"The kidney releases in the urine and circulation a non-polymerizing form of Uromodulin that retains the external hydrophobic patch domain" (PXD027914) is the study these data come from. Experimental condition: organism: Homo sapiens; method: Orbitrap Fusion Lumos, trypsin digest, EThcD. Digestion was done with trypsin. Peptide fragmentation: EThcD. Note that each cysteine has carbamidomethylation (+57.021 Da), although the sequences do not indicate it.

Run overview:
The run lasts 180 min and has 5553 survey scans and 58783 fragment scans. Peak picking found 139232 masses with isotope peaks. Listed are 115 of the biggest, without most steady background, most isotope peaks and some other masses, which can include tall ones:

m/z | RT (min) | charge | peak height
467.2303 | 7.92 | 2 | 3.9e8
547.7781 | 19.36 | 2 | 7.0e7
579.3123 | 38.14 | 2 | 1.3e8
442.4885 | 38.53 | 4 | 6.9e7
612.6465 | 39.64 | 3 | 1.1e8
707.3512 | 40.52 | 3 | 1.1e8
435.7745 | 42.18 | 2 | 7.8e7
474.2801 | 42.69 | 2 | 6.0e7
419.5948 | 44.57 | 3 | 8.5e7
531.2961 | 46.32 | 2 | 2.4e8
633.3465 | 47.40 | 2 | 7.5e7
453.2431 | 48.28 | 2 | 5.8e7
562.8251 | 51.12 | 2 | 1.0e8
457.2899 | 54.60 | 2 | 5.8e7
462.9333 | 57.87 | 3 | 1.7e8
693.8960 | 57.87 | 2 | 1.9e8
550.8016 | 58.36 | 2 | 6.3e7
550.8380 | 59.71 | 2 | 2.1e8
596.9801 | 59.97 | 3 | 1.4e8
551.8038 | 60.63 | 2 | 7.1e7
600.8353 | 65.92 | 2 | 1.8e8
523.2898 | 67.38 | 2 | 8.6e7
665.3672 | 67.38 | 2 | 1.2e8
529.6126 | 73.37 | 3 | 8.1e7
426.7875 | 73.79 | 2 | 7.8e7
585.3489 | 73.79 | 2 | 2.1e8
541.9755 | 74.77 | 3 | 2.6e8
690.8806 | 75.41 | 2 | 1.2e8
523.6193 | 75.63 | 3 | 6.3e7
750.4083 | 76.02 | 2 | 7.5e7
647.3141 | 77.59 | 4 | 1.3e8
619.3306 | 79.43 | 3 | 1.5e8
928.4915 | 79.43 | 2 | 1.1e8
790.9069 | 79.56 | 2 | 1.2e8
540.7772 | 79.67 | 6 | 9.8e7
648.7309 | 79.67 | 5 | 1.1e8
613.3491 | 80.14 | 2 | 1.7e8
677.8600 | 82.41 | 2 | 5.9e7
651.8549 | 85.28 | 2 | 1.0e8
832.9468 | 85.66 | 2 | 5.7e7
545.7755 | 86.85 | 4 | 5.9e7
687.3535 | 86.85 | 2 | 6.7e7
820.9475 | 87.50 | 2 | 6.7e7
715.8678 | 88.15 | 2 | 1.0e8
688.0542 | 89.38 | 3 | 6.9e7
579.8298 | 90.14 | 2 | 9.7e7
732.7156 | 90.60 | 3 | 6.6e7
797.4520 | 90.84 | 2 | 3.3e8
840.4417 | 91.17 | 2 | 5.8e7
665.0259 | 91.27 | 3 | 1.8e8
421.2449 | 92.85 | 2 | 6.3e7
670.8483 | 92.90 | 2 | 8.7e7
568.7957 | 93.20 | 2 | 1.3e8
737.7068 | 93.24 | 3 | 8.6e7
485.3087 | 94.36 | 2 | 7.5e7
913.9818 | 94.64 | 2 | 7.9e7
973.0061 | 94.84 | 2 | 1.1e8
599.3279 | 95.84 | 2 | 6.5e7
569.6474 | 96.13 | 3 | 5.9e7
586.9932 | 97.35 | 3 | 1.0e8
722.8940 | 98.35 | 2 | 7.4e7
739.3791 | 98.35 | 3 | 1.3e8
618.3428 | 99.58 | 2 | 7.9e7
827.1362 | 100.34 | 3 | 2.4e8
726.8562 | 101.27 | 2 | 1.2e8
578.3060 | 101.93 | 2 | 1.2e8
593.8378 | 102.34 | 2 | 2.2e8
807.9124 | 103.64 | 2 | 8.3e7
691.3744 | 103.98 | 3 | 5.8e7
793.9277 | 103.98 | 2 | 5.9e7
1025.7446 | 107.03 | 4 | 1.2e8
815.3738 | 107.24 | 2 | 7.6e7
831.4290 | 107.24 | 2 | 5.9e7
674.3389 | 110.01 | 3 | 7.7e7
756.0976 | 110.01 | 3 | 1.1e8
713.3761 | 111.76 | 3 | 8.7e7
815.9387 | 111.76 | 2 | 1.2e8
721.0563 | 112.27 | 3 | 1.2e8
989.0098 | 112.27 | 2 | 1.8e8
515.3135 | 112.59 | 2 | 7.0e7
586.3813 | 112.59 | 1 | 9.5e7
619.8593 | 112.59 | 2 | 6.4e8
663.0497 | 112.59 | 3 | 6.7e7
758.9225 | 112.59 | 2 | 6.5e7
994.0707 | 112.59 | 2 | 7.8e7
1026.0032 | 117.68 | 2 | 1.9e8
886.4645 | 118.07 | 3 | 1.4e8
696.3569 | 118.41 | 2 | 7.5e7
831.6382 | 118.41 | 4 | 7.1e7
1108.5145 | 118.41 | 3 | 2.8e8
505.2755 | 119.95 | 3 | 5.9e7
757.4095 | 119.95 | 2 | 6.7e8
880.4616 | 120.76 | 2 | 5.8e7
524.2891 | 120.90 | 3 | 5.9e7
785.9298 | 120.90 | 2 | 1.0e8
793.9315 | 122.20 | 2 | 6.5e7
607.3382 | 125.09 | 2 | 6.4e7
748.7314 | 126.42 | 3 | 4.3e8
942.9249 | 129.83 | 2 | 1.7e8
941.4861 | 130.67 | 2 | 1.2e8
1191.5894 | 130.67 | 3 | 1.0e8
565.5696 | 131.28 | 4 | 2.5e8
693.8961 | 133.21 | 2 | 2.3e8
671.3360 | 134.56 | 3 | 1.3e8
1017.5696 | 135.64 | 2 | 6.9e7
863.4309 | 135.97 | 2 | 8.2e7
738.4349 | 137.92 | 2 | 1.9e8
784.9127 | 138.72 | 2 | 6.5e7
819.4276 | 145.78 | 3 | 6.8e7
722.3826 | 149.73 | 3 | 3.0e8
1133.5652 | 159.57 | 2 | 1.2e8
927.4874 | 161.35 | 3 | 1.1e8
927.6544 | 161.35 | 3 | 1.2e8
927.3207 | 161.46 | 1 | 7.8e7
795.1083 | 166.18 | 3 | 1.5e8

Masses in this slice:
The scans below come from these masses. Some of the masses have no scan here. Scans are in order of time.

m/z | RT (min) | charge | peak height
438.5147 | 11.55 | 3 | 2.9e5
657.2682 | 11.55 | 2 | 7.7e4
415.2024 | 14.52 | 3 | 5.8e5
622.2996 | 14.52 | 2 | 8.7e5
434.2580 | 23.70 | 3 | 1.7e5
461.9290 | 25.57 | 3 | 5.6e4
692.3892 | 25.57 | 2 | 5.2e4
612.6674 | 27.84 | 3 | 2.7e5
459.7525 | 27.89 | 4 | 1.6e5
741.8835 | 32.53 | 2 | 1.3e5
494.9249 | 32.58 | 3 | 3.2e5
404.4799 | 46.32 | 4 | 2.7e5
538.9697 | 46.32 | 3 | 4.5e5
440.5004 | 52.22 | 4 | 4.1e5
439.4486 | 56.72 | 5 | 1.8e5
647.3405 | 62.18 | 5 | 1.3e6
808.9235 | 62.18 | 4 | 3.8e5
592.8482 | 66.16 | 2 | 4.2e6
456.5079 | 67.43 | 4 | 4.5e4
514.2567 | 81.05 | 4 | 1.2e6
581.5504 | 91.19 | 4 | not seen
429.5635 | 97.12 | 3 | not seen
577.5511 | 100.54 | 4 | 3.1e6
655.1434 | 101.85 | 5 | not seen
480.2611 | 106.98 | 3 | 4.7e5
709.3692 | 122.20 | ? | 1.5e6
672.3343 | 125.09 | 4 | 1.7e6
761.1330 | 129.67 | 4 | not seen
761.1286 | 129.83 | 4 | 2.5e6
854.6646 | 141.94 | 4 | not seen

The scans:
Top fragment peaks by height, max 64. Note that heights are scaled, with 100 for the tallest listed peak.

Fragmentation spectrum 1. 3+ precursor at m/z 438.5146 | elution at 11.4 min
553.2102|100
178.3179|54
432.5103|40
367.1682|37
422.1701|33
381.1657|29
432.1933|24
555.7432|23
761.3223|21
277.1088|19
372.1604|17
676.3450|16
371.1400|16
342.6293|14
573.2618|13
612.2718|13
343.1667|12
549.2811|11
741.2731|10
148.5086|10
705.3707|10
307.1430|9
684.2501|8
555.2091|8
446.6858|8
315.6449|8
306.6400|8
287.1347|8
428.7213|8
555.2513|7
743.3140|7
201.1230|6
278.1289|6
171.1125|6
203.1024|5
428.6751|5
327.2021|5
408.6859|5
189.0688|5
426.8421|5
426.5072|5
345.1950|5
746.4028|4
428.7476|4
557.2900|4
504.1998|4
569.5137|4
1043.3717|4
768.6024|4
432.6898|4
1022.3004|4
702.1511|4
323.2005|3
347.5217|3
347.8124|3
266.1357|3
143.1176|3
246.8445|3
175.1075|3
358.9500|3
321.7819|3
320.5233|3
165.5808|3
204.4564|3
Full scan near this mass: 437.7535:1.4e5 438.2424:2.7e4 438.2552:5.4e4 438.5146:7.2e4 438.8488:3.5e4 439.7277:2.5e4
Rank 1: ERTGEGMMDCK
Estimated confidence: 0.95
Other candidates: n/a
Peaks accounted for: internal GM 189.0688, y4++ 277.1088, b5-H2O++ 278.1289, b5++ 287.1347, b6-H2O++ 306.6400, y2 307.1430, b6++ 315.6449, y5++ 342.6293, y6++ 371.1400, b7-H2O++ 372.1604, b7++ 381.1657, y3 422.1701, p-H2O+++ 432.5103, b8++ 446.6858, b9++ 504.1998, y4 553.2102, b5-H2O 555.2513, b5 573.2618, b6-H2O 612.2718, y5 684.2501, y6 741.2731, b7-H2O 743.3140, b7 761.3223

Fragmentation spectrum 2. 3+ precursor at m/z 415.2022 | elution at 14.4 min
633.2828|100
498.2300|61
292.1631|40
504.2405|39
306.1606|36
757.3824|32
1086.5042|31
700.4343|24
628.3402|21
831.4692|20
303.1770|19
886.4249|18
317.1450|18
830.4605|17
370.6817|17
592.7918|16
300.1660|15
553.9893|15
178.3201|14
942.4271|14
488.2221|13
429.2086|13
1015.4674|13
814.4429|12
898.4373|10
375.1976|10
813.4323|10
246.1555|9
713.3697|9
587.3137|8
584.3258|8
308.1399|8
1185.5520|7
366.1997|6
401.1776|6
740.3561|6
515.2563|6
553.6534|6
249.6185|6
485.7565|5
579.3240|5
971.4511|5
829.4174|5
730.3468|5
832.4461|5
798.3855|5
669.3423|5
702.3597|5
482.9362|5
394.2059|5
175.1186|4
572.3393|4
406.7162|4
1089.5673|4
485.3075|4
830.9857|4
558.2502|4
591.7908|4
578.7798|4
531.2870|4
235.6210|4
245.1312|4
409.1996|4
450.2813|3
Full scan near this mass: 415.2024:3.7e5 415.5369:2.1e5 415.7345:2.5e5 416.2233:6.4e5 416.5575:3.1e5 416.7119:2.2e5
Rank 1: REDPIEEEAR
Estimated confidence: 0.99
Other candidates: n/a
Peaks accounted for: y1 175.1186, y2 246.1555, b4++ 249.6185, c2 303.1770, b5++ 306.1606, y5-H2O++ 308.1399, y5++ 317.1450, b6++ 370.6817, y3 375.1976, b3 401.1776, p-H2O+++ 409.1996, z4 488.2221, b4 498.2300, y4 504.2405, c4 515.2563, c5 628.3402, y5 633.2828, z6 730.3468, b6 740.3561, c6 757.3824, c7 886.4249, z8 942.4271, c8 1015.4674, c9 1086.5042

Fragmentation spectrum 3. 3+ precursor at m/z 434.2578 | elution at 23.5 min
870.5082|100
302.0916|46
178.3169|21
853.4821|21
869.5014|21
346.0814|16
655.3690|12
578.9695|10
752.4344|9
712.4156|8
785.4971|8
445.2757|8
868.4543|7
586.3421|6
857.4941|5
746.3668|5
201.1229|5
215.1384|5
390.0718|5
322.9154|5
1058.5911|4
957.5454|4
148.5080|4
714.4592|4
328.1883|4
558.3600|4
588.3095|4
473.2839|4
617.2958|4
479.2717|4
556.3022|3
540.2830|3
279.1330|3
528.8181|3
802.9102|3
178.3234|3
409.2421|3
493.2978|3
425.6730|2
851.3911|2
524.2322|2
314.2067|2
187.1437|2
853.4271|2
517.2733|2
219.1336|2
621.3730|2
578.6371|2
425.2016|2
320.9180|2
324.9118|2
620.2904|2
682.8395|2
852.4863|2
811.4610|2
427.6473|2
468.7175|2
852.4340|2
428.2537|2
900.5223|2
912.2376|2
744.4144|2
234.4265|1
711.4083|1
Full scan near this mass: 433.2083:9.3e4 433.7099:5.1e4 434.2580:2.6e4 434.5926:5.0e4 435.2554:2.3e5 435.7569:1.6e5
Rank 1: ALDKLRADGTLK
Estimated confidence: 0.70
Other candidates: AIDKLRADGTLK, 0.20
These differ only by I and L, which have the same mass.
Peaks accounted for, taking the likeliest candidate: y4-NH3++ 201.1229, b4 428.2537, c4 445.2757, c9++ 479.2717, z9++ 493.2978, z5 517.2733, c5 558.3600, c11++ 586.3421, z6 588.3095, c6 714.4592, z7 744.4144, c7 785.4971, z8 857.4941, c8 900.5223, c9 957.5454, c10 1058.5911

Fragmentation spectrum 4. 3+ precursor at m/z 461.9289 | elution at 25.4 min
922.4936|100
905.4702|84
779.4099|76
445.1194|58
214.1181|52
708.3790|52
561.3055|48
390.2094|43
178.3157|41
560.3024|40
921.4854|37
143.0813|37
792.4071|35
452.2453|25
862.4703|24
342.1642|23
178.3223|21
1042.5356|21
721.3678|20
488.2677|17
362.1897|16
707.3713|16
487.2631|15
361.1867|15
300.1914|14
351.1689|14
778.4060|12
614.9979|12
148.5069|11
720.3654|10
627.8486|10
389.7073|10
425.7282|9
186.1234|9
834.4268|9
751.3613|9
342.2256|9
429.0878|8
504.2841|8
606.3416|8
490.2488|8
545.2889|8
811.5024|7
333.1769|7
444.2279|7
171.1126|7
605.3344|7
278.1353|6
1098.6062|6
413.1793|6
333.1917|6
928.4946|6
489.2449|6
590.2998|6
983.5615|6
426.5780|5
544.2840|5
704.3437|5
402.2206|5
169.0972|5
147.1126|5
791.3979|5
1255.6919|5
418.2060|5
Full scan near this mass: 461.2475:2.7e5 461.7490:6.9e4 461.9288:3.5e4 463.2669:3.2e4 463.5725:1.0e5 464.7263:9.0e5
Rank 1: RNNTSQPLNLVK
Estimated confidence: 0.90
Other candidates: n/a
Peaks accounted for: y1 147.1126, b5-H2O++ 278.1353, b6-H2O++ 342.1642, y6++ 342.2256, b6++ 351.1689, c3 402.2206, c5 590.2998, y11-H2O++ 605.3344, c11++ 627.8486, y7 811.5024, c8 928.4946, z9 983.5615, c9 1042.5356, z10+H 1098.6062
Probably mixed in: AAAFGAVDAK [z=2] - b2 143.0813, b3 214.1181, y3 333.1769, b4 361.1867, b5 418.2060, b6 489.2449, y6 560.3024, y7 707.3713, y8 778.4060

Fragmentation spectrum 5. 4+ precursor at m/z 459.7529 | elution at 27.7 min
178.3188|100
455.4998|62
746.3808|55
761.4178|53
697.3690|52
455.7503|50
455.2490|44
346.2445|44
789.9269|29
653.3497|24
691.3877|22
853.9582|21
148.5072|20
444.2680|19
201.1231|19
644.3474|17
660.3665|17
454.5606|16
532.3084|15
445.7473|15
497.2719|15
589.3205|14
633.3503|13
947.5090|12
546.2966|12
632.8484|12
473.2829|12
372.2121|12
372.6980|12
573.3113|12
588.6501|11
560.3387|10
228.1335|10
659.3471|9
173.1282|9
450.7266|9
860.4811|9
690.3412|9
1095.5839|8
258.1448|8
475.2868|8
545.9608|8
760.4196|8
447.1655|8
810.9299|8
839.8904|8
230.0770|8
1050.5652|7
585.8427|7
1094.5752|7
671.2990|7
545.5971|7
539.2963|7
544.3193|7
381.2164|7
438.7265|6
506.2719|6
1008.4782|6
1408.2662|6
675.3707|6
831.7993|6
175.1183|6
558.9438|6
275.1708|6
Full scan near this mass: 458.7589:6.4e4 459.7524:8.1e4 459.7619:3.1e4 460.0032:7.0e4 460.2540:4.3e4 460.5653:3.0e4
Rank 1: SLKEGQTVSFVAEKGQK
Estimated confidence: 0.99
Other candidates: n/a
Peaks accounted for: a2 173.1282, b2 201.1231, b5++ 258.1448, y2 275.1708, c3 346.2445, z7++ 372.2121, b7++ 372.6980, z4 444.2680, z8++ 445.7473, p-H2O++++ 455.2490, p-NH3++++ 455.4998, p-NH3++++ M+1 455.7503, c4 475.2868, y9++ 497.2719, c5 532.3084, y15+++ 545.9608, y15+++ M+1 546.2966, z5 573.3113, c12++ 632.8484, c12++ M+1 633.3503, z6 644.3474, z12++ 653.3497, y6 660.3665, c13++ 697.3690, z14++ 746.3808, c7 761.4178, c15++ 789.9269, c16++ 853.9582, c8 860.4811, c9 947.5090, c10 1094.5752, c10 M+1 1095.5839

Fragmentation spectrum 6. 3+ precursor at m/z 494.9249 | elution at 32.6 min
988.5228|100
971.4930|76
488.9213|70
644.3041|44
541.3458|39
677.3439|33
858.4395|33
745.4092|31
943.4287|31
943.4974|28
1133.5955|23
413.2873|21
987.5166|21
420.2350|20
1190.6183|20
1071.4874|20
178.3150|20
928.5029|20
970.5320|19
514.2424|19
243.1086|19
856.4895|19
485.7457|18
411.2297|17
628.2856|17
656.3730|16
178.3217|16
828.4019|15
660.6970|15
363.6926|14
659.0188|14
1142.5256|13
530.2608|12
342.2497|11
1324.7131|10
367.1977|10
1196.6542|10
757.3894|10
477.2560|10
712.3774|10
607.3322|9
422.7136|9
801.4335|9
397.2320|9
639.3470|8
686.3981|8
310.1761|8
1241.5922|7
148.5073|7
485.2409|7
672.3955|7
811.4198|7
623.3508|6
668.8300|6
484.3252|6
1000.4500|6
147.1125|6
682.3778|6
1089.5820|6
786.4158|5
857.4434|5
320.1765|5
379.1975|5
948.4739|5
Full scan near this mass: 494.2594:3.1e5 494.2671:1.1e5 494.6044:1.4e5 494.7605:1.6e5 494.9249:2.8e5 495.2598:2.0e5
Rank 1: KPVAAGDSLNYGYK
Estimated confidence: 0.99
Other candidates: n/a
Peaks accounted for: y1 147.1125, y2 310.1761, b7++ 320.1765, c3 342.2497, b8++ 363.6926, y3 367.1977, y6++ 379.1975, b9-H2O++ 411.2297, c4 413.2873, b9++ 420.2350, y7++ 422.7136, b10++ 477.2560, c5 484.3252, p-H2O+++ 488.9213, z4 514.2424, y4 530.2608, c6 541.3458, z5 628.2856, b7 639.3470, y5 644.3041, c7 656.3730, b13++ 668.8300, c13++ 677.3439, y6 757.3894, z7 828.4019, c9 856.4895, z8 943.4287, c10 970.5320, z9 1000.4500, z10 1071.4874, c11 1133.5955, z11 1142.5256, c12 1190.6183, z12 1241.5922

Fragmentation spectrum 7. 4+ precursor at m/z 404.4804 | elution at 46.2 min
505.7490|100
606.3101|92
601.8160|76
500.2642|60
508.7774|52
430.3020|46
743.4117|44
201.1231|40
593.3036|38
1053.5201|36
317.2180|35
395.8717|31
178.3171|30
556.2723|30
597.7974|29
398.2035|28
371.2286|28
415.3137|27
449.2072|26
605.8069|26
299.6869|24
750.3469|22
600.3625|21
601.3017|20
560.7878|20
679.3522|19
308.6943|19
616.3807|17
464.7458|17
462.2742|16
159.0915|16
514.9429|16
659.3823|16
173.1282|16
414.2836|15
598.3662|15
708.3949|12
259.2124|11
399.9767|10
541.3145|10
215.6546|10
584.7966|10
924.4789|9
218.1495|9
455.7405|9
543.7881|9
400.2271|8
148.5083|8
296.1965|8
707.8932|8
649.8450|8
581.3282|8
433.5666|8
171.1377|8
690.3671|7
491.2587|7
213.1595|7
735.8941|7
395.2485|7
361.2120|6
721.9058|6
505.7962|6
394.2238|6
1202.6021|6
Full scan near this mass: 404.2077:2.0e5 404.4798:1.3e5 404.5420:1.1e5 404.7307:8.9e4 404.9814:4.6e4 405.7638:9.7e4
Rank 1: KLRDEAGGTAWLVAK
Estimated confidence: 0.99
Other candidates: n/a
Peaks accounted for: immonium W 159.0915, y2-NH3 201.1231, internal LV 213.1595, y4++ 215.6546, y2 218.1495, c2 259.2124, y5++ 308.6943, y3 317.2180, c7++ 394.2238, b11+++ 395.8717, p-H2O++++ 399.9767, p-NH3++++ 400.2271, z4 414.2836, c3 415.3137, y4 430.3020, b12+++ 433.5666, b9-H2O++ 455.7405, b9++ 464.7458, b10-H2O++ 491.2587, b10++ 500.2642, c10++ 508.7774, z11++ 543.7881, b11++ 593.3036, z5 600.3625, z12++ 601.3017, c11++ 601.8160, y5 616.3807, b12++ 649.8450, c5 659.3823, z13++ 679.3522, c13++ 707.8932, c13++ M+1 708.3949, z14++ 735.8941, c14++ 743.4117, z12+H 1202.6021

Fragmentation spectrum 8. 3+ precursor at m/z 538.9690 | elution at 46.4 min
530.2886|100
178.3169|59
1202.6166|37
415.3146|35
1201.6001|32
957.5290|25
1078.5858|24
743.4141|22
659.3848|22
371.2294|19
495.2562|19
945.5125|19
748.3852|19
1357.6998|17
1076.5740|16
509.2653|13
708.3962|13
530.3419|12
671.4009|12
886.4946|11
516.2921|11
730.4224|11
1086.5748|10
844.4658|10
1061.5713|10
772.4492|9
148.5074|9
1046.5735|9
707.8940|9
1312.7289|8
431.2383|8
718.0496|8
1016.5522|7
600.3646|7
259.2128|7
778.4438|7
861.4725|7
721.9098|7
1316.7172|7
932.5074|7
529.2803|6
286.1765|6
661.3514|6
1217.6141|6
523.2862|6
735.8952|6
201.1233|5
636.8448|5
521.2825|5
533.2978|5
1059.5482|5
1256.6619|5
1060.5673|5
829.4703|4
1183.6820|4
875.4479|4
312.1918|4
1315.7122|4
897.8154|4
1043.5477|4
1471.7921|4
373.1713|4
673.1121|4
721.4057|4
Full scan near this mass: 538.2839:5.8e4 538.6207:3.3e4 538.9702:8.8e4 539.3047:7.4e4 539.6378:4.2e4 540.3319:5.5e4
Same neutral mass as scan 7, in a different charge state and at about the same time. Shared peaks include scan 7's c2, c3, c5, c13++, c14++, z5 and z14++.
Rank 1: KLRDEAGGTAWLVAK
Estimated confidence: 0.99
Other candidates: n/a
Peaks accounted for: y2-NH3 201.1233, c2 259.2128, c3 415.3146, c4 530.3419, p-NH3+++ 533.2978, z5 600.3646, c5 659.3848, z6 671.4009, c13++ 707.8940, c13++ M+1 708.3962, c6 730.4224, z14++ 735.8952, c14++ 743.4141, z7 772.4492, z8 829.4703, c8 844.4658, z9 886.4946, c9 945.5125, z10 957.5290, c10 1016.5522, z11 1086.5748, z12 1201.6001, y12 1217.6141, c12 1315.7122, c12 M+1 1316.7172, z13 1357.6998, z14+H 1471.7921

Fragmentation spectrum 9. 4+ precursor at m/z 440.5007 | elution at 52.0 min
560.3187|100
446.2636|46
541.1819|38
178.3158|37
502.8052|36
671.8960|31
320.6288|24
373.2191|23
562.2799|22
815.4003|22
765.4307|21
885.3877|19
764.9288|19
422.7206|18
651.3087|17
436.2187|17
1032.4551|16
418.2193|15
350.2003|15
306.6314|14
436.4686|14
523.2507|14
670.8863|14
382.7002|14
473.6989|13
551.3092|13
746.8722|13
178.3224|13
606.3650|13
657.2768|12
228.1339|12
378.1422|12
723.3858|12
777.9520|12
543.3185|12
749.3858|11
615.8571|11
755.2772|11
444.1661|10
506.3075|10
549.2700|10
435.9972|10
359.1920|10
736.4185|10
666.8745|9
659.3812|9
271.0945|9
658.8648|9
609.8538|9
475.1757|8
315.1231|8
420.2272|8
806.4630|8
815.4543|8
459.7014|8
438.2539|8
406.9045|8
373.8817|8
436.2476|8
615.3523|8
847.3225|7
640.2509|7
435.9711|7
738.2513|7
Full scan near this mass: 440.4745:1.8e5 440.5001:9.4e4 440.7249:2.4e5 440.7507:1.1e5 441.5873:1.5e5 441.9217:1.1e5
Rank 1: MGTIESLRPVKIEGTK
Estimated confidence: 0.99
Other candidates: n/a
Peaks accounted for: c4 420.2272, p-H2O++++ 435.9972, b8-NH3++ 436.2187, p-NH3++++ 436.2476, z9++ 506.3075, y15+++ 543.3185, c5 549.2700, c10++ 551.3092, z11++ 606.3650, c11++ 615.3523, c11++ M+1 615.8571, z6 659.3812, z12++ 670.8863, c12++ 671.8960, c13++ 736.4185, c7 749.3858, c14++ 764.9288, c14++ M+1 765.4307, z14++ 777.9520, z15++ 806.4630, c15++ 815.4543

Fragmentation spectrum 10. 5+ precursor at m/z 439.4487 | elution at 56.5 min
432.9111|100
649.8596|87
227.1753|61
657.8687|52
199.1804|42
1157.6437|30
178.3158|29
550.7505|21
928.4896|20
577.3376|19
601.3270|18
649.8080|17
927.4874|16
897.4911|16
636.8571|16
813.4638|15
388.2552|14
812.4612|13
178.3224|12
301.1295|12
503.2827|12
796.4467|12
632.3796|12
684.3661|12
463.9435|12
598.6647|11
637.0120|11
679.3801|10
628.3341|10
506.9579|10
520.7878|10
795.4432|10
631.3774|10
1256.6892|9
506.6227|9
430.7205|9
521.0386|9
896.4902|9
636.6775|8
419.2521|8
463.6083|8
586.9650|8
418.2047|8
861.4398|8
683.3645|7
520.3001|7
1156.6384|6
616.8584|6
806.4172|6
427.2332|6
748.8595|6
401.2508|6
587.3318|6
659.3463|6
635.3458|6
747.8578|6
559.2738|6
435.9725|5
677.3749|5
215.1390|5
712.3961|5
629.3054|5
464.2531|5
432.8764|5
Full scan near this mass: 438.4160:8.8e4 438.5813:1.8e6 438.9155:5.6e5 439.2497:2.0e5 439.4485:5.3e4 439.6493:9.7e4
Rank 1: IGVNAPKEVAVHREEIYLR
Estimated confidence: 0.98
Other candidates: n/a
Peaks accounted for: c4 401.2508, c13+++ 463.6083, c13+++ M+1 463.9435, c14+++ 506.6227, c14+++ M+1 506.9579, c16+++ 587.3318, z15+++ 598.6647, c12++ 616.8584, z10++ 635.3458, z16+++ 636.6775, z16+++ M+1 637.0120, z5 677.3749, c18+++ 679.3801, z6 806.4172, y15-H2O++ 896.4902, z15++ 897.4911

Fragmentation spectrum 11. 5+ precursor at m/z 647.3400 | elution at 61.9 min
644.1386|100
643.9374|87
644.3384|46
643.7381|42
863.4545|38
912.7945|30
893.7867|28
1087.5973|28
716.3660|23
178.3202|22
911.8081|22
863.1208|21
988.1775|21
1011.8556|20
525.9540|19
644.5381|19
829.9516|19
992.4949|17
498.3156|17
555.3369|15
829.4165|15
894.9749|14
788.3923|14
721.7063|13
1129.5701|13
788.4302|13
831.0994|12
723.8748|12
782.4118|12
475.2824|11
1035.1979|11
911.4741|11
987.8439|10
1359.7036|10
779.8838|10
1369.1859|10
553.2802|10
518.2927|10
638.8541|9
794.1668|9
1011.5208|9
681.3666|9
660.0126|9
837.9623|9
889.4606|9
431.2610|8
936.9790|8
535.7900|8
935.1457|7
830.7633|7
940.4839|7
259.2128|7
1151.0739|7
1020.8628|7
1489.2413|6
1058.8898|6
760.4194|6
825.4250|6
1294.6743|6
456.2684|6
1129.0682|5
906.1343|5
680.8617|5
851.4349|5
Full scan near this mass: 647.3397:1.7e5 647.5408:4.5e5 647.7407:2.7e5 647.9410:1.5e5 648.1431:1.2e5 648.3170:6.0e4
Rank 1: LKDGSEIEVVNASSEVPTTPTEHLQGKPAAK
Estimated confidence: 0.99
Other candidates: n/a
Peaks accounted for: c2 259.2128, c4 431.2610, y9++ 475.2824, z5 498.3156, c5 518.2927, y15+++ 525.9540, b10++ 535.7900, z6 555.3369, y12++ 638.8541, p-H2O^5 643.7381, p-NH3^5 643.9374, p-NH3^5 M+1 644.1386, p-NH3^5 M+2 644.3384, p-NH3^5 M+3 644.5381, y19+++ 660.0126, y13-NH3++ 680.8617, z13++ 681.3666, z21+++ 716.3660, y21+++ 721.7063, c14++ 723.8748, c7 760.4194, b15++ 779.8838, z23+++ 782.4118, c15++ 788.3923, y15++ 788.4302, z24+++ 825.4250, b16++ 829.4165, z16++ 829.9516, y24+++ 830.7633, y24+++ M+1 831.0994, y16++ 837.9623, z25+++ 863.1208, z25+++ M+1 863.4545, c8 889.4606, c25+++ 893.7867, z26+++ 906.1343, y26+++ 911.4741, y26+++ M+1 911.8081, c26+++ 912.7945, z27+++ 935.1457, c18++ 936.9790, y27+++ 940.4839, c28+++ 987.8439, c28+++ M+1 988.1775, z29+++ 992.4949, c29+++ 1011.5208, c29+++ M+1 1011.8556, c30+++ 1035.1979, c10 1087.5973, c22++ 1151.0739, c13 1359.7036

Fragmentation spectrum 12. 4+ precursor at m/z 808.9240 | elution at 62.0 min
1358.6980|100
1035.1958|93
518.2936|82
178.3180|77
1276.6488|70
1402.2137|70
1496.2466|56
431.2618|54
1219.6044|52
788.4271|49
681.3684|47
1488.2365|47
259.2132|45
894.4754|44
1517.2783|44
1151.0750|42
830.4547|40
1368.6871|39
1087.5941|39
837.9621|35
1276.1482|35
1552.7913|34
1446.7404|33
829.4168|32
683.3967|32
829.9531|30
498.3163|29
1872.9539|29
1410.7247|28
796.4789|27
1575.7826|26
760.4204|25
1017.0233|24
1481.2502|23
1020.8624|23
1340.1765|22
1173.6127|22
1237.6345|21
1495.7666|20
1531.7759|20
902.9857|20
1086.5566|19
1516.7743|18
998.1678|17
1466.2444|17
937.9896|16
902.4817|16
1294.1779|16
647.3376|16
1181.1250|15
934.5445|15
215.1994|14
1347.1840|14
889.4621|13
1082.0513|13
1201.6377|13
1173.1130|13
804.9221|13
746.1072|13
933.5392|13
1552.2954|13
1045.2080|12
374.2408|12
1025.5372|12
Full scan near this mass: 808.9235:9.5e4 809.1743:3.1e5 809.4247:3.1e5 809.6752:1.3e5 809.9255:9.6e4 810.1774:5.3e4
The same neutral mass as scan 11, in a different charge state and at about the same time. Recurring here: scan 11's c10, c22++, c30+++, y15++, y16++, z5, z13++ and z16++.
Rank 1: LKDGSEIEVVNASSEVPTTPTEHLQGKPAAK
Estimated confidence: 0.99
Other candidates: n/a
Peaks accounted for: c2 259.2132, c3 374.2408, c4 431.2618, z5 498.3163, c5 518.2936, c6 647.3376, z13++ 681.3684, z7 683.3967, c7 760.4204, y15++ 788.4271, z8 796.4789, b16++ 829.4168, z16++ 829.9531, z16++ M+1 830.4547, y16++ 837.9621, c8 889.4621, z17++ 894.4754, y17++ 902.4817, y17++ M+1 902.9857, z9 933.5392, z9+H 934.5445, z18++ 937.9896, z20++ 1017.0233, c30+++ 1035.1958, y21++ 1082.0513, c21++ 1086.5566, c10 1087.5941, c22++ 1151.0750, z23++ 1173.1130, z23++ M+1 1173.6127, y23++ 1181.1250, c11 1201.6377, c23++ 1219.6044, z24++ 1237.6345, c24++ 1276.1482, c24++ M+1 1276.6488, z25++ 1294.1779, c25++ 1340.1765, z26++ 1358.6980, c26++ 1368.6871, z27++ 1402.2137, c14 1446.7404, c28++ 1481.2502, z29++ 1488.2365, y29++ 1496.2466, c29++ 1516.7743, c29++ M+1 1517.2783, c30++ 1552.2954, c30++ M+1 1552.7913, c15 1575.7826, c18 1872.9539

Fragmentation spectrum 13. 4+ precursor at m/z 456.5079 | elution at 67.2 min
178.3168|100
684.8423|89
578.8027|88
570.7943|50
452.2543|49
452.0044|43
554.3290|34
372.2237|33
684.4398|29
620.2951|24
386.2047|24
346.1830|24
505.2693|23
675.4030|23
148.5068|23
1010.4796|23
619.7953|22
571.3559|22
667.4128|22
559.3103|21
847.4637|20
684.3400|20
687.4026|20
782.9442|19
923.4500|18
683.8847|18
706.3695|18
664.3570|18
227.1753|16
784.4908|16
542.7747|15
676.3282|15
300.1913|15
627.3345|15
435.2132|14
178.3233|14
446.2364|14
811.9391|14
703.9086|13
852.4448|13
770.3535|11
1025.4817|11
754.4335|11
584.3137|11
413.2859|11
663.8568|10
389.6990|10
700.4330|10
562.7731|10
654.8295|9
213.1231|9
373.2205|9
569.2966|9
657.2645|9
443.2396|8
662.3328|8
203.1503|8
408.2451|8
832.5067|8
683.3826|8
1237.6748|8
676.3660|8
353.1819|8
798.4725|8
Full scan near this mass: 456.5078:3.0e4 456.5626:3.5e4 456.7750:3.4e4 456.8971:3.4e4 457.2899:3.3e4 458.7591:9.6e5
Rank 1: KGLPTGLFVEHPLTGEK
Estimated confidence: 0.99
Other candidates: n/a
Peaks accounted for: c2 203.1503, y10+++ 386.2047, c4 413.2859, p-H2O++++ 452.0044, p-NH3++++ 452.2543, y9++ 505.2693, b6 554.3290, z10++ 570.7943, c6 571.3559, y10++ 578.8027, z11++ 627.3345, y12++ 663.8568, b7 667.4128, c7 684.4398, c13++ 703.9086, z13++ 706.3695, c14++ 754.4335, c15++ 782.9442, c16++ 847.4637

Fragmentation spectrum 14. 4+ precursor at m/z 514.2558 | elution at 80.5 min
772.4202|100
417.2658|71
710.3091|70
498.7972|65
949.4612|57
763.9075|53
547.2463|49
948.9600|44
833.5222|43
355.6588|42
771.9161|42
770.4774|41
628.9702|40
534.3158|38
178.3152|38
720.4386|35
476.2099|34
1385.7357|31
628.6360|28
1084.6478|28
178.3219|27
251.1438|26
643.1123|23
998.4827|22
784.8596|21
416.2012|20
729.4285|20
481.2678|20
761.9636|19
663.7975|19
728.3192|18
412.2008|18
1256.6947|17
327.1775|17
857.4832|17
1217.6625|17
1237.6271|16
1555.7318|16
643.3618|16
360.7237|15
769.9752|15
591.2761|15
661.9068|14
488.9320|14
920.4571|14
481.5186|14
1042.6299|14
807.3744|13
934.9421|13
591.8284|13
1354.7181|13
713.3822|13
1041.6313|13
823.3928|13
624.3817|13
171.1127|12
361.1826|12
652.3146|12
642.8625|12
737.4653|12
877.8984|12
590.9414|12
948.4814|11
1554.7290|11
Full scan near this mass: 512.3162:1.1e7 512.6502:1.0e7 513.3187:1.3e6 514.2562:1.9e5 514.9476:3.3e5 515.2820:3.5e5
Rank 1: VALWLEQHQDMADRWR
Estimated confidence: 0.99
Other candidates: n/a
Peaks accounted for: b2 171.1127, z3++ 251.1438, y13+++ 590.9414, y13+++ M+1 591.2761, y14+++ 628.6360, y14+++ M+1 628.9702, y15+++ 652.3146, z10++ 663.7975, z11++ 728.3192, c6 729.4285, z12++ 784.8596, c7 857.4832, z13++ 877.8984, c15++ 948.9600, c15++ M+1 949.4612, c10 1237.6271, c13 1554.7290, c13 M+1 1555.7318

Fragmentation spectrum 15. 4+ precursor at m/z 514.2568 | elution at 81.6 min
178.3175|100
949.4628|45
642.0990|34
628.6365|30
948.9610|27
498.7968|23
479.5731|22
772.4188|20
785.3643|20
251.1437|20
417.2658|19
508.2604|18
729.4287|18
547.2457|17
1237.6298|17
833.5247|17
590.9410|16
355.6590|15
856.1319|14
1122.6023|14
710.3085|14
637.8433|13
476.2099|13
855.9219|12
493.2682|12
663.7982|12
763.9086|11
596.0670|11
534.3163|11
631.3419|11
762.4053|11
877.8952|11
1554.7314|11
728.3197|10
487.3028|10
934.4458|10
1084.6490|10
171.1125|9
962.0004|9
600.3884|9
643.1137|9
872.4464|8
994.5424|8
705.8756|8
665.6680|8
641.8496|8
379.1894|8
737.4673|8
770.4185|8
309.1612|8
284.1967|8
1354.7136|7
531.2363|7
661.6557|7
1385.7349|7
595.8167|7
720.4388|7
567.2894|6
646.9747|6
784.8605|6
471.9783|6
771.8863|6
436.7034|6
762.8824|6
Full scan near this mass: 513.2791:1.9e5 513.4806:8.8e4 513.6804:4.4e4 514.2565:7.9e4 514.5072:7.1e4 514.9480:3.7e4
Same precursor as scan 14. The peaks in common include that scan's c15++, y13+++, y14+++, z3++, z10++, z11++, z12++ and z13++.
Rank 1: VALWLEQHQDMADRWR
Estimated confidence: 0.99
Other candidates: n/a
Peaks accounted for: b2 171.1125, z3++ 251.1437, b3 284.1967, c4 487.3028, z8++ 531.2363, y13+++ 590.9410, c5 600.3884, y14+++ 628.6365, z15+++ 646.9747, z10++ 663.7982, z11++ 728.3197, c6 729.4287, z12++ 784.8605, c14++ 855.9219, z13++ 877.8952, z14++ 934.4458, c15++ 948.9610, c15++ M+1 949.4628, c8 994.5424, c9 1122.6023, c10 1237.6298, c13 1554.7314

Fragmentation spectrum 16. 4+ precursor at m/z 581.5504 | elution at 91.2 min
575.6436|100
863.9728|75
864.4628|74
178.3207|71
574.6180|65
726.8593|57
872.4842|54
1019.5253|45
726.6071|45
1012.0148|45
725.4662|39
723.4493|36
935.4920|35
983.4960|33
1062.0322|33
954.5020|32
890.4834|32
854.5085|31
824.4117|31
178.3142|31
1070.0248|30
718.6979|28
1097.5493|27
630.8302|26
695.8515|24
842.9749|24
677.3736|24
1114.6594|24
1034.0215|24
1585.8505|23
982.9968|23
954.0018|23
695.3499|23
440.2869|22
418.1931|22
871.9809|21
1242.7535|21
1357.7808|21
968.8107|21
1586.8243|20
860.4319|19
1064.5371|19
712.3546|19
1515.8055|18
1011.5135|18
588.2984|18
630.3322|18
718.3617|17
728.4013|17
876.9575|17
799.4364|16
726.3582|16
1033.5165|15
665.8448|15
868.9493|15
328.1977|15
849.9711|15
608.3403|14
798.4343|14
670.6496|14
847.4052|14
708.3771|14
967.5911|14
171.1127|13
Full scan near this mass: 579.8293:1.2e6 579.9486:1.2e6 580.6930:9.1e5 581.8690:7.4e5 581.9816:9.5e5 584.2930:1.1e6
Rank 1: VADDLGIPHEVM[Oxidation]LSHAVFTGAK
Estimated confidence: 0.99
Other candidates: n/a
Peaks accounted for: b2 171.1127, c4 418.1931, c6 588.2984, y12-NH3++ 630.3322, z12++ 630.8302, z7 677.3736, z13++ 695.3499, z13++ M+1 695.8515, y20+++ 718.3617, y20+++ M+1 718.6979, b21+++ 726.3582, c8 798.4343, c15++ 824.4117, z16++ 868.9493, y16++ 876.9575, c9 935.4920, z18++ 954.0018, z18++ M+1 954.5020, c18++ 982.9968, c18++ M+1 983.4960, z19++ 1011.5135, y19++ 1019.5253, c19++ 1033.5165, c19++ M+1 1034.0215, c20++ 1062.0322, c10 1064.5371, c21++ 1097.5493

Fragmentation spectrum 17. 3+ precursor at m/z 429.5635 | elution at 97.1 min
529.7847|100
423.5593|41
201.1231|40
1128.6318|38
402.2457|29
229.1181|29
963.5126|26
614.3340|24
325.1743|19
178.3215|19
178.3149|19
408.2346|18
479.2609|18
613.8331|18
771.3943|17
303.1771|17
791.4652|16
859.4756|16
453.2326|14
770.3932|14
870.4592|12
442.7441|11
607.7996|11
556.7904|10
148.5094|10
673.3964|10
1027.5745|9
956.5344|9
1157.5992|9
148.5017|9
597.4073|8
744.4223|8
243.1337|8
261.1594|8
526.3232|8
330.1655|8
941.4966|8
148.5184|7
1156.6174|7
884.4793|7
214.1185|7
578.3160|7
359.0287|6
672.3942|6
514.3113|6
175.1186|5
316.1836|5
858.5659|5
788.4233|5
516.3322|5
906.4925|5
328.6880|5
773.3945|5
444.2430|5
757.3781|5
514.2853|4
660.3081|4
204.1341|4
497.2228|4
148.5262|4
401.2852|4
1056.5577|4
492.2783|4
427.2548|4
Rank 1: DLTALIFDGHGK
Estimated confidence: 0.99
Other candidates: n/a
Peaks accounted for: a2 201.1231, y2 204.1341, b2 229.1181, internal IF 261.1594, z3 325.1743, b3 330.1655, p-H2O+++ 423.5593, y9++ 479.2609, z5 497.2228, b5 514.2853, y10++ 529.7847, z11++ 578.3160, y6 660.3081, z7 757.3781, y7 773.3945, c7 791.4652, z8 870.4592, c8 906.4925, z9 941.4966, c9 963.5126, c11 1157.5992
Probably mixed in: LEALVEDLVQR [z=3] - y1 175.1186, b2 243.1337, y2 303.1771, y3 402.2457, b4 427.2548, b5 526.3232, b7 770.3932

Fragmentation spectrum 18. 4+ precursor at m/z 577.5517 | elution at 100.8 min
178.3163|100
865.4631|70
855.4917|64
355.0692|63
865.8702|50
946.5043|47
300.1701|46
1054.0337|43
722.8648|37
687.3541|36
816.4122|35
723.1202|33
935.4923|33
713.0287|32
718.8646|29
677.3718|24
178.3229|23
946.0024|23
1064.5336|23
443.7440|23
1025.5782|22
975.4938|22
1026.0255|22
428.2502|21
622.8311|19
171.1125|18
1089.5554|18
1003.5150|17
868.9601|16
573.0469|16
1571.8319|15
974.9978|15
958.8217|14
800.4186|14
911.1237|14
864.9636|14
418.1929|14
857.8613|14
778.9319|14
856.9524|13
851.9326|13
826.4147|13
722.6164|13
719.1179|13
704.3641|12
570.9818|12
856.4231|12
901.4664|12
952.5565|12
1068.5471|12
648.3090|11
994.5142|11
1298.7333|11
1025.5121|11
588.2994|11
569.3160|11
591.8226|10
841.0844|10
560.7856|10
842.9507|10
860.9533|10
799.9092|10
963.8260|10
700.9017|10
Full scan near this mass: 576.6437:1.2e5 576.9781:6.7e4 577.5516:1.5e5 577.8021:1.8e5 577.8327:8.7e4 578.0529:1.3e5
Compared with scan 16, the neutral mass is about 15.99 Da lighter. The peaks in common include scan 16's b2, c4, c6, c9, c10 and z7. Moved by the same mass, divided by the ion's charge: scan 16's c15++ to 816.4122, c18++ to 974.9978, c20++ to 1054.0337, c21++ to 1089.5554, y16++ to 868.9601.
Rank 1: VADDLGIPHEVMLSHAVFTGAK
Estimated confidence: 0.99
Other candidates: n/a
Peaks accounted for: b2 171.1125, c4 418.1929, p-H2O++++ 573.0469, c6 588.2994, z12++ 622.8311, z7 677.3718, z13++ 687.3541, c13++ 704.3641, y20+++ 713.0287, c15++ 816.4122, c16++ 851.9326, z16++ 860.9533, y16++ 868.9601, z9 901.4664, c9 935.4923, z18++ 946.0024, z18++ M+1 946.5043, c18++ 974.9978, c18++ M+1 975.4938, z19++ 1003.5150, c20++ 1054.0337, c10 1064.5336, c21++ 1089.5554

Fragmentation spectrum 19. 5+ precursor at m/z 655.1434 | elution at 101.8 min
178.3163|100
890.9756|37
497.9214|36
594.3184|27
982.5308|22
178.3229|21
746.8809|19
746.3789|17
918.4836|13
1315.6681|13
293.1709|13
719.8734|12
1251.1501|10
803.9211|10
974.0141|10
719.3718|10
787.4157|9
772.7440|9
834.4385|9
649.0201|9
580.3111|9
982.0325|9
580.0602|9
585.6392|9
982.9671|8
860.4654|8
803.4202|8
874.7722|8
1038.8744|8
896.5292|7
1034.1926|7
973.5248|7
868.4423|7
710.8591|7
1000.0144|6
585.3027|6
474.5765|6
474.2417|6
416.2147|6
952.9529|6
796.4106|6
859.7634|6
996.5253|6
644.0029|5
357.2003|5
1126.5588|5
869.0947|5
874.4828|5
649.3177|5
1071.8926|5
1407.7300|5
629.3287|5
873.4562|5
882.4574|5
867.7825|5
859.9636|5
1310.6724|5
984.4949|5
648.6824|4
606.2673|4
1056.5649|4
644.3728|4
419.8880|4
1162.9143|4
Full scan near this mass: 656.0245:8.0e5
Rank 1: RHPHVFPTGDLYAPLDIPQLSEEQVKER
Estimated confidence: 0.90
Other candidates: n/a
Peaks accounted for: b11+++ 419.8880, b12+++ 474.2417, b12+++ M+1 474.5765, b13+++ 497.9214, y15+++ 594.3184, b11++ 629.3287, b17+++ 644.0029, c5 644.3728, b12++ 710.8591, c12++ 719.3718, y12-NH3++ 719.8734, b13++ 746.3789, b13++ M+1 746.8809, c14++ 803.4202, c14++ M+1 803.9211, z14++ 834.4385, c15++ 859.9636, c15++ M+1 860.4654, y23+++ 882.4574, y15++ 890.9756, z16++ 918.4836, c17++ 974.0141, z17++ 1000.0144, c27+++ 1038.8744, z18++ 1056.5649, b10-H2O 1126.5588, c22++ 1251.1501, c23++ 1315.6681

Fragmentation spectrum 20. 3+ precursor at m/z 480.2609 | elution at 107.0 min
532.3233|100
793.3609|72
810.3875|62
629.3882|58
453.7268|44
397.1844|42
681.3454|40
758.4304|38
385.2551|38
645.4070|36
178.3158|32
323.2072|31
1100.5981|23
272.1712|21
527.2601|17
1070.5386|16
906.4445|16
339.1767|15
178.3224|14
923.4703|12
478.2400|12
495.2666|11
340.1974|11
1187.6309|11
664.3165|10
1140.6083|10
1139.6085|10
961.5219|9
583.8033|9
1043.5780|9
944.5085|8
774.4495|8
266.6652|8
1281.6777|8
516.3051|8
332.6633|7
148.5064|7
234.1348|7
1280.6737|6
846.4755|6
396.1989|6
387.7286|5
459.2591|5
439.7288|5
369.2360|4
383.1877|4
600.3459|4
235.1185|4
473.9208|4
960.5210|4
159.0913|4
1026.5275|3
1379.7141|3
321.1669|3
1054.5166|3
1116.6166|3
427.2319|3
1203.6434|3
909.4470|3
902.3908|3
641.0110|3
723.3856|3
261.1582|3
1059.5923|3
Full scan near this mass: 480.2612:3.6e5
Rank 1: unknown
A peptide near this m/z would explain some peaks: HPSGVWELFIPR [z=3] - b2 235.1185, y2 272.1712, y3 385.2551, b5 478.2400, y4 532.3233, y5 645.4070, b6 664.3165, y6 774.4495, b7 793.3609, b8 906.4445, y8 1059.5923, y9 1116.6166

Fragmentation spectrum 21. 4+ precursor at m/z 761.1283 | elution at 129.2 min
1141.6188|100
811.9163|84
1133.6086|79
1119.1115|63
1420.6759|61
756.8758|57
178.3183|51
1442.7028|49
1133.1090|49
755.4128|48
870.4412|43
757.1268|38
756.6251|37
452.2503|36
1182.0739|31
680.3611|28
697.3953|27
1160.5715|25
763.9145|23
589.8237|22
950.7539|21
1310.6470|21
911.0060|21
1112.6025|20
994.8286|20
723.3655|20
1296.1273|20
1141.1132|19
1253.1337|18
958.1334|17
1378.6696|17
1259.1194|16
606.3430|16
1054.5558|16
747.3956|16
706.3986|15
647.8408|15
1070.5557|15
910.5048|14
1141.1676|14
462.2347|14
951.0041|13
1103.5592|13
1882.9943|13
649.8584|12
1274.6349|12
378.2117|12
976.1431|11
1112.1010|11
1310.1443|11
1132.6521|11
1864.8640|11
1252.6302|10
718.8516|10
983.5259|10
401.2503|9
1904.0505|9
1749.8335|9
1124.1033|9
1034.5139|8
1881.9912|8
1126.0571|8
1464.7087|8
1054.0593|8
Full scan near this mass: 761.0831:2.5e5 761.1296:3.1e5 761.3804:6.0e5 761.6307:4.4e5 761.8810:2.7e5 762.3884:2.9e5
Rank 1: VATYDLQPEMSAPEVTDKIVDAIDHQR
Estimated confidence: 0.98
Other candidates: n/a
Peaks accounted for: c4 452.2503, z10++ 589.8237, c6 680.3611, z6 723.3655, z13++ 747.3956, p-H2O++++ 756.6251, p-NH3++++ 756.8758, p-NH3++++ M+1 757.1268, z14++ 811.9163, b8-H2O 870.4412, z26+++ 976.1431, c9 1034.5139, y20++ 1126.0571, c21++ 1160.5715, z21++ 1182.0739, c23++ 1252.6302, c23++ M+1 1253.1337, z23++ 1296.1273, c24++ 1310.1443, c24++ M+1 1310.6470, c25++ 1378.6696, c13 1420.6759, c26++ 1442.7028, c16 1749.8335, c17 1864.8640

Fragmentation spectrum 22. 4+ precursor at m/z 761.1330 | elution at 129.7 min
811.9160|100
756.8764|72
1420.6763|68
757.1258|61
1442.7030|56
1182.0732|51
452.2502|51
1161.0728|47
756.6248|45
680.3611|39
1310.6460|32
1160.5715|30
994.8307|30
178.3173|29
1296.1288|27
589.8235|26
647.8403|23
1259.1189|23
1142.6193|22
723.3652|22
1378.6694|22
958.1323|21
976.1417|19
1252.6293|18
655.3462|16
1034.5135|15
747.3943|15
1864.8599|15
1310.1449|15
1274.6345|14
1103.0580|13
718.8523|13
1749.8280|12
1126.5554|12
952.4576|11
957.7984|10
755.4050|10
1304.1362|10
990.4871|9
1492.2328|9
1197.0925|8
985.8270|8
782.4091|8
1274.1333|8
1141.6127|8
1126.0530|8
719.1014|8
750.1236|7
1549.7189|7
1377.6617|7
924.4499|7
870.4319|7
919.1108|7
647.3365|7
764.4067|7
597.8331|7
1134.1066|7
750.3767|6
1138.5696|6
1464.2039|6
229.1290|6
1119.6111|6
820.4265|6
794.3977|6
The same precursor as scan 21 and at about the same time. Recurring here: scan 21's y20++, z6, z10++, z13++, z14++, z21++, z23++ and z26+++.
Rank 1: VATYDLQPEMSAPEVTDKIVDAIDHQR
Estimated confidence: 0.90
Other candidates: n/a
Peaks accounted for: c4 452.2502, z10++ 589.8235, y10++ 597.8331, z11++ 647.3365, y11++ 655.3462, c6 680.3611, z6 723.3652, z13++ 747.3943, y13++ 755.4050, p-H2O++++ 756.6248, p-NH3++++ 756.8764, p-NH3++++ M+1 757.1258, z14++ 811.9160, b8-H2O 870.4319, z25+++ 952.4576, y25+++ 957.7984, y25+++ M+1 958.1323, z26+++ 976.1417, c9 1034.5135, c20++ 1103.0580, y20++ 1126.0530, y20++ M+1 1126.5554, c21++ 1160.5715, c21++ M+1 1161.0728, z21++ 1182.0732, c23++ 1252.6293, z23++ 1296.1288, y23++ 1304.1362, c24++ 1310.1449, c24++ M+1 1310.6460, z24++ 1377.6617, c25++ 1378.6694, c13 1420.6763, c26++ 1442.7030, c14 1549.7189, c16 1749.8280, c17 1864.8599

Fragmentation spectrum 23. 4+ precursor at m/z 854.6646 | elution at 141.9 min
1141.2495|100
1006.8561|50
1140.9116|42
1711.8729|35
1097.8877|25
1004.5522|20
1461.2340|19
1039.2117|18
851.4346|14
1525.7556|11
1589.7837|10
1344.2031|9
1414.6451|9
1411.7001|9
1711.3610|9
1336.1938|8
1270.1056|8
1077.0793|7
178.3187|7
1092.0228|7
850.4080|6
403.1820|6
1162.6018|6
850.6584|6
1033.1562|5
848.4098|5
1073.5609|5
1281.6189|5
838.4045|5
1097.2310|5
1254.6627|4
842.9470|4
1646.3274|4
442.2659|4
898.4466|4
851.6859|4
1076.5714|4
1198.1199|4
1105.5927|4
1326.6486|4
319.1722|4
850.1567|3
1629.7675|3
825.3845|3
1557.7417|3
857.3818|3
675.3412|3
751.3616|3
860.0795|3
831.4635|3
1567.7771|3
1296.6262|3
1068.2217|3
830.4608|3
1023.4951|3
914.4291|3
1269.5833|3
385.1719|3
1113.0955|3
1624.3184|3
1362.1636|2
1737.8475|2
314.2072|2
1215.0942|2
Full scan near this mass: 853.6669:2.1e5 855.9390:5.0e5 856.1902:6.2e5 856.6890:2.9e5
Rank 1: VAEAHGENYYDKQVPWYALETLYDLQSGR
Estimated confidence: 0.90
Other candidates: n/a
Peaks accounted for: y3 319.1722, y6 675.3412, c19+++ 751.3616, c8 825.3845, y7 838.4045, p-H2O++++ 850.1567, p-NH3++++ 850.4080, p-NH3++++ M+1 850.6584, b22+++ 860.0795, z15++ 898.4466, b23+++ 914.4291, b26+++ 1033.1562, z20++ 1215.0942, z21++ 1296.6262, c26++ 1557.7417, c28++ 1629.7675

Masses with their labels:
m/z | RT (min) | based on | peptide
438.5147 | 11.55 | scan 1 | ERTGEGMMDCK
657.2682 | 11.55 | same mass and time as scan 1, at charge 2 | ERTGEGMMDCK
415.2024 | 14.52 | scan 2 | REDPIEEEAR
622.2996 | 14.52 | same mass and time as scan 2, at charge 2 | REDPIEEEAR
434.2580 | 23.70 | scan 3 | ALDKLRADGTLK (I or L uncertain)
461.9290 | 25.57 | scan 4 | RNNTSQPLNLVK
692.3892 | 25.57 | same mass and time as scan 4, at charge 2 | RNNTSQPLNLVK
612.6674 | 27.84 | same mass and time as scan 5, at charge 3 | SLKEGQTVSFVAEKGQK
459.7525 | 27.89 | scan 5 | SLKEGQTVSFVAEKGQK
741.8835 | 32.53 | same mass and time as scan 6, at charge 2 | KPVAAGDSLNYGYK
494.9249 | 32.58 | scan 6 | KPVAAGDSLNYGYK
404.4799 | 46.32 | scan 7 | KLRDEAGGTAWLVAK
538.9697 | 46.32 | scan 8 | KLRDEAGGTAWLVAK
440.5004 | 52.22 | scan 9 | MGTIESLRPVKIEGTK
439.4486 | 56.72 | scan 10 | IGVNAPKEVAVHREEIYLR
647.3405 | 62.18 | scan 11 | LKDGSEIEVVNASSEVPTTPTEHLQGKPAAK
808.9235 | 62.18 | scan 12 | LKDGSEIEVVNASSEVPTTPTEHLQGKPAAK
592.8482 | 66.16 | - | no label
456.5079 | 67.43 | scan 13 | KGLPTGLFVEHPLTGEK
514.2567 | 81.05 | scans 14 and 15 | VALWLEQHQDMADRWR
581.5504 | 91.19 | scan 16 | VADDLGIPHEVM[Oxidation]LSHAVFTGAK
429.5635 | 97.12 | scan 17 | DLTALIFDGHGK
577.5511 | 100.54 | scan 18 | VADDLGIPHEVMLSHAVFTGAK
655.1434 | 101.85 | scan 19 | RHPHVFPTGDLYAPLDIPQLSEEQVKER
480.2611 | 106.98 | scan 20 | no label
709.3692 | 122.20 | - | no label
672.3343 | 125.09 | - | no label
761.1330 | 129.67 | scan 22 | VATYDLQPEMSAPEVTDKIVDAIDHQR
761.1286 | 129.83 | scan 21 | VATYDLQPEMSAPEVTDKIVDAIDHQR
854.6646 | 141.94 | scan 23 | VAEAHGENYYDKQVPWYALETLYDLQSGR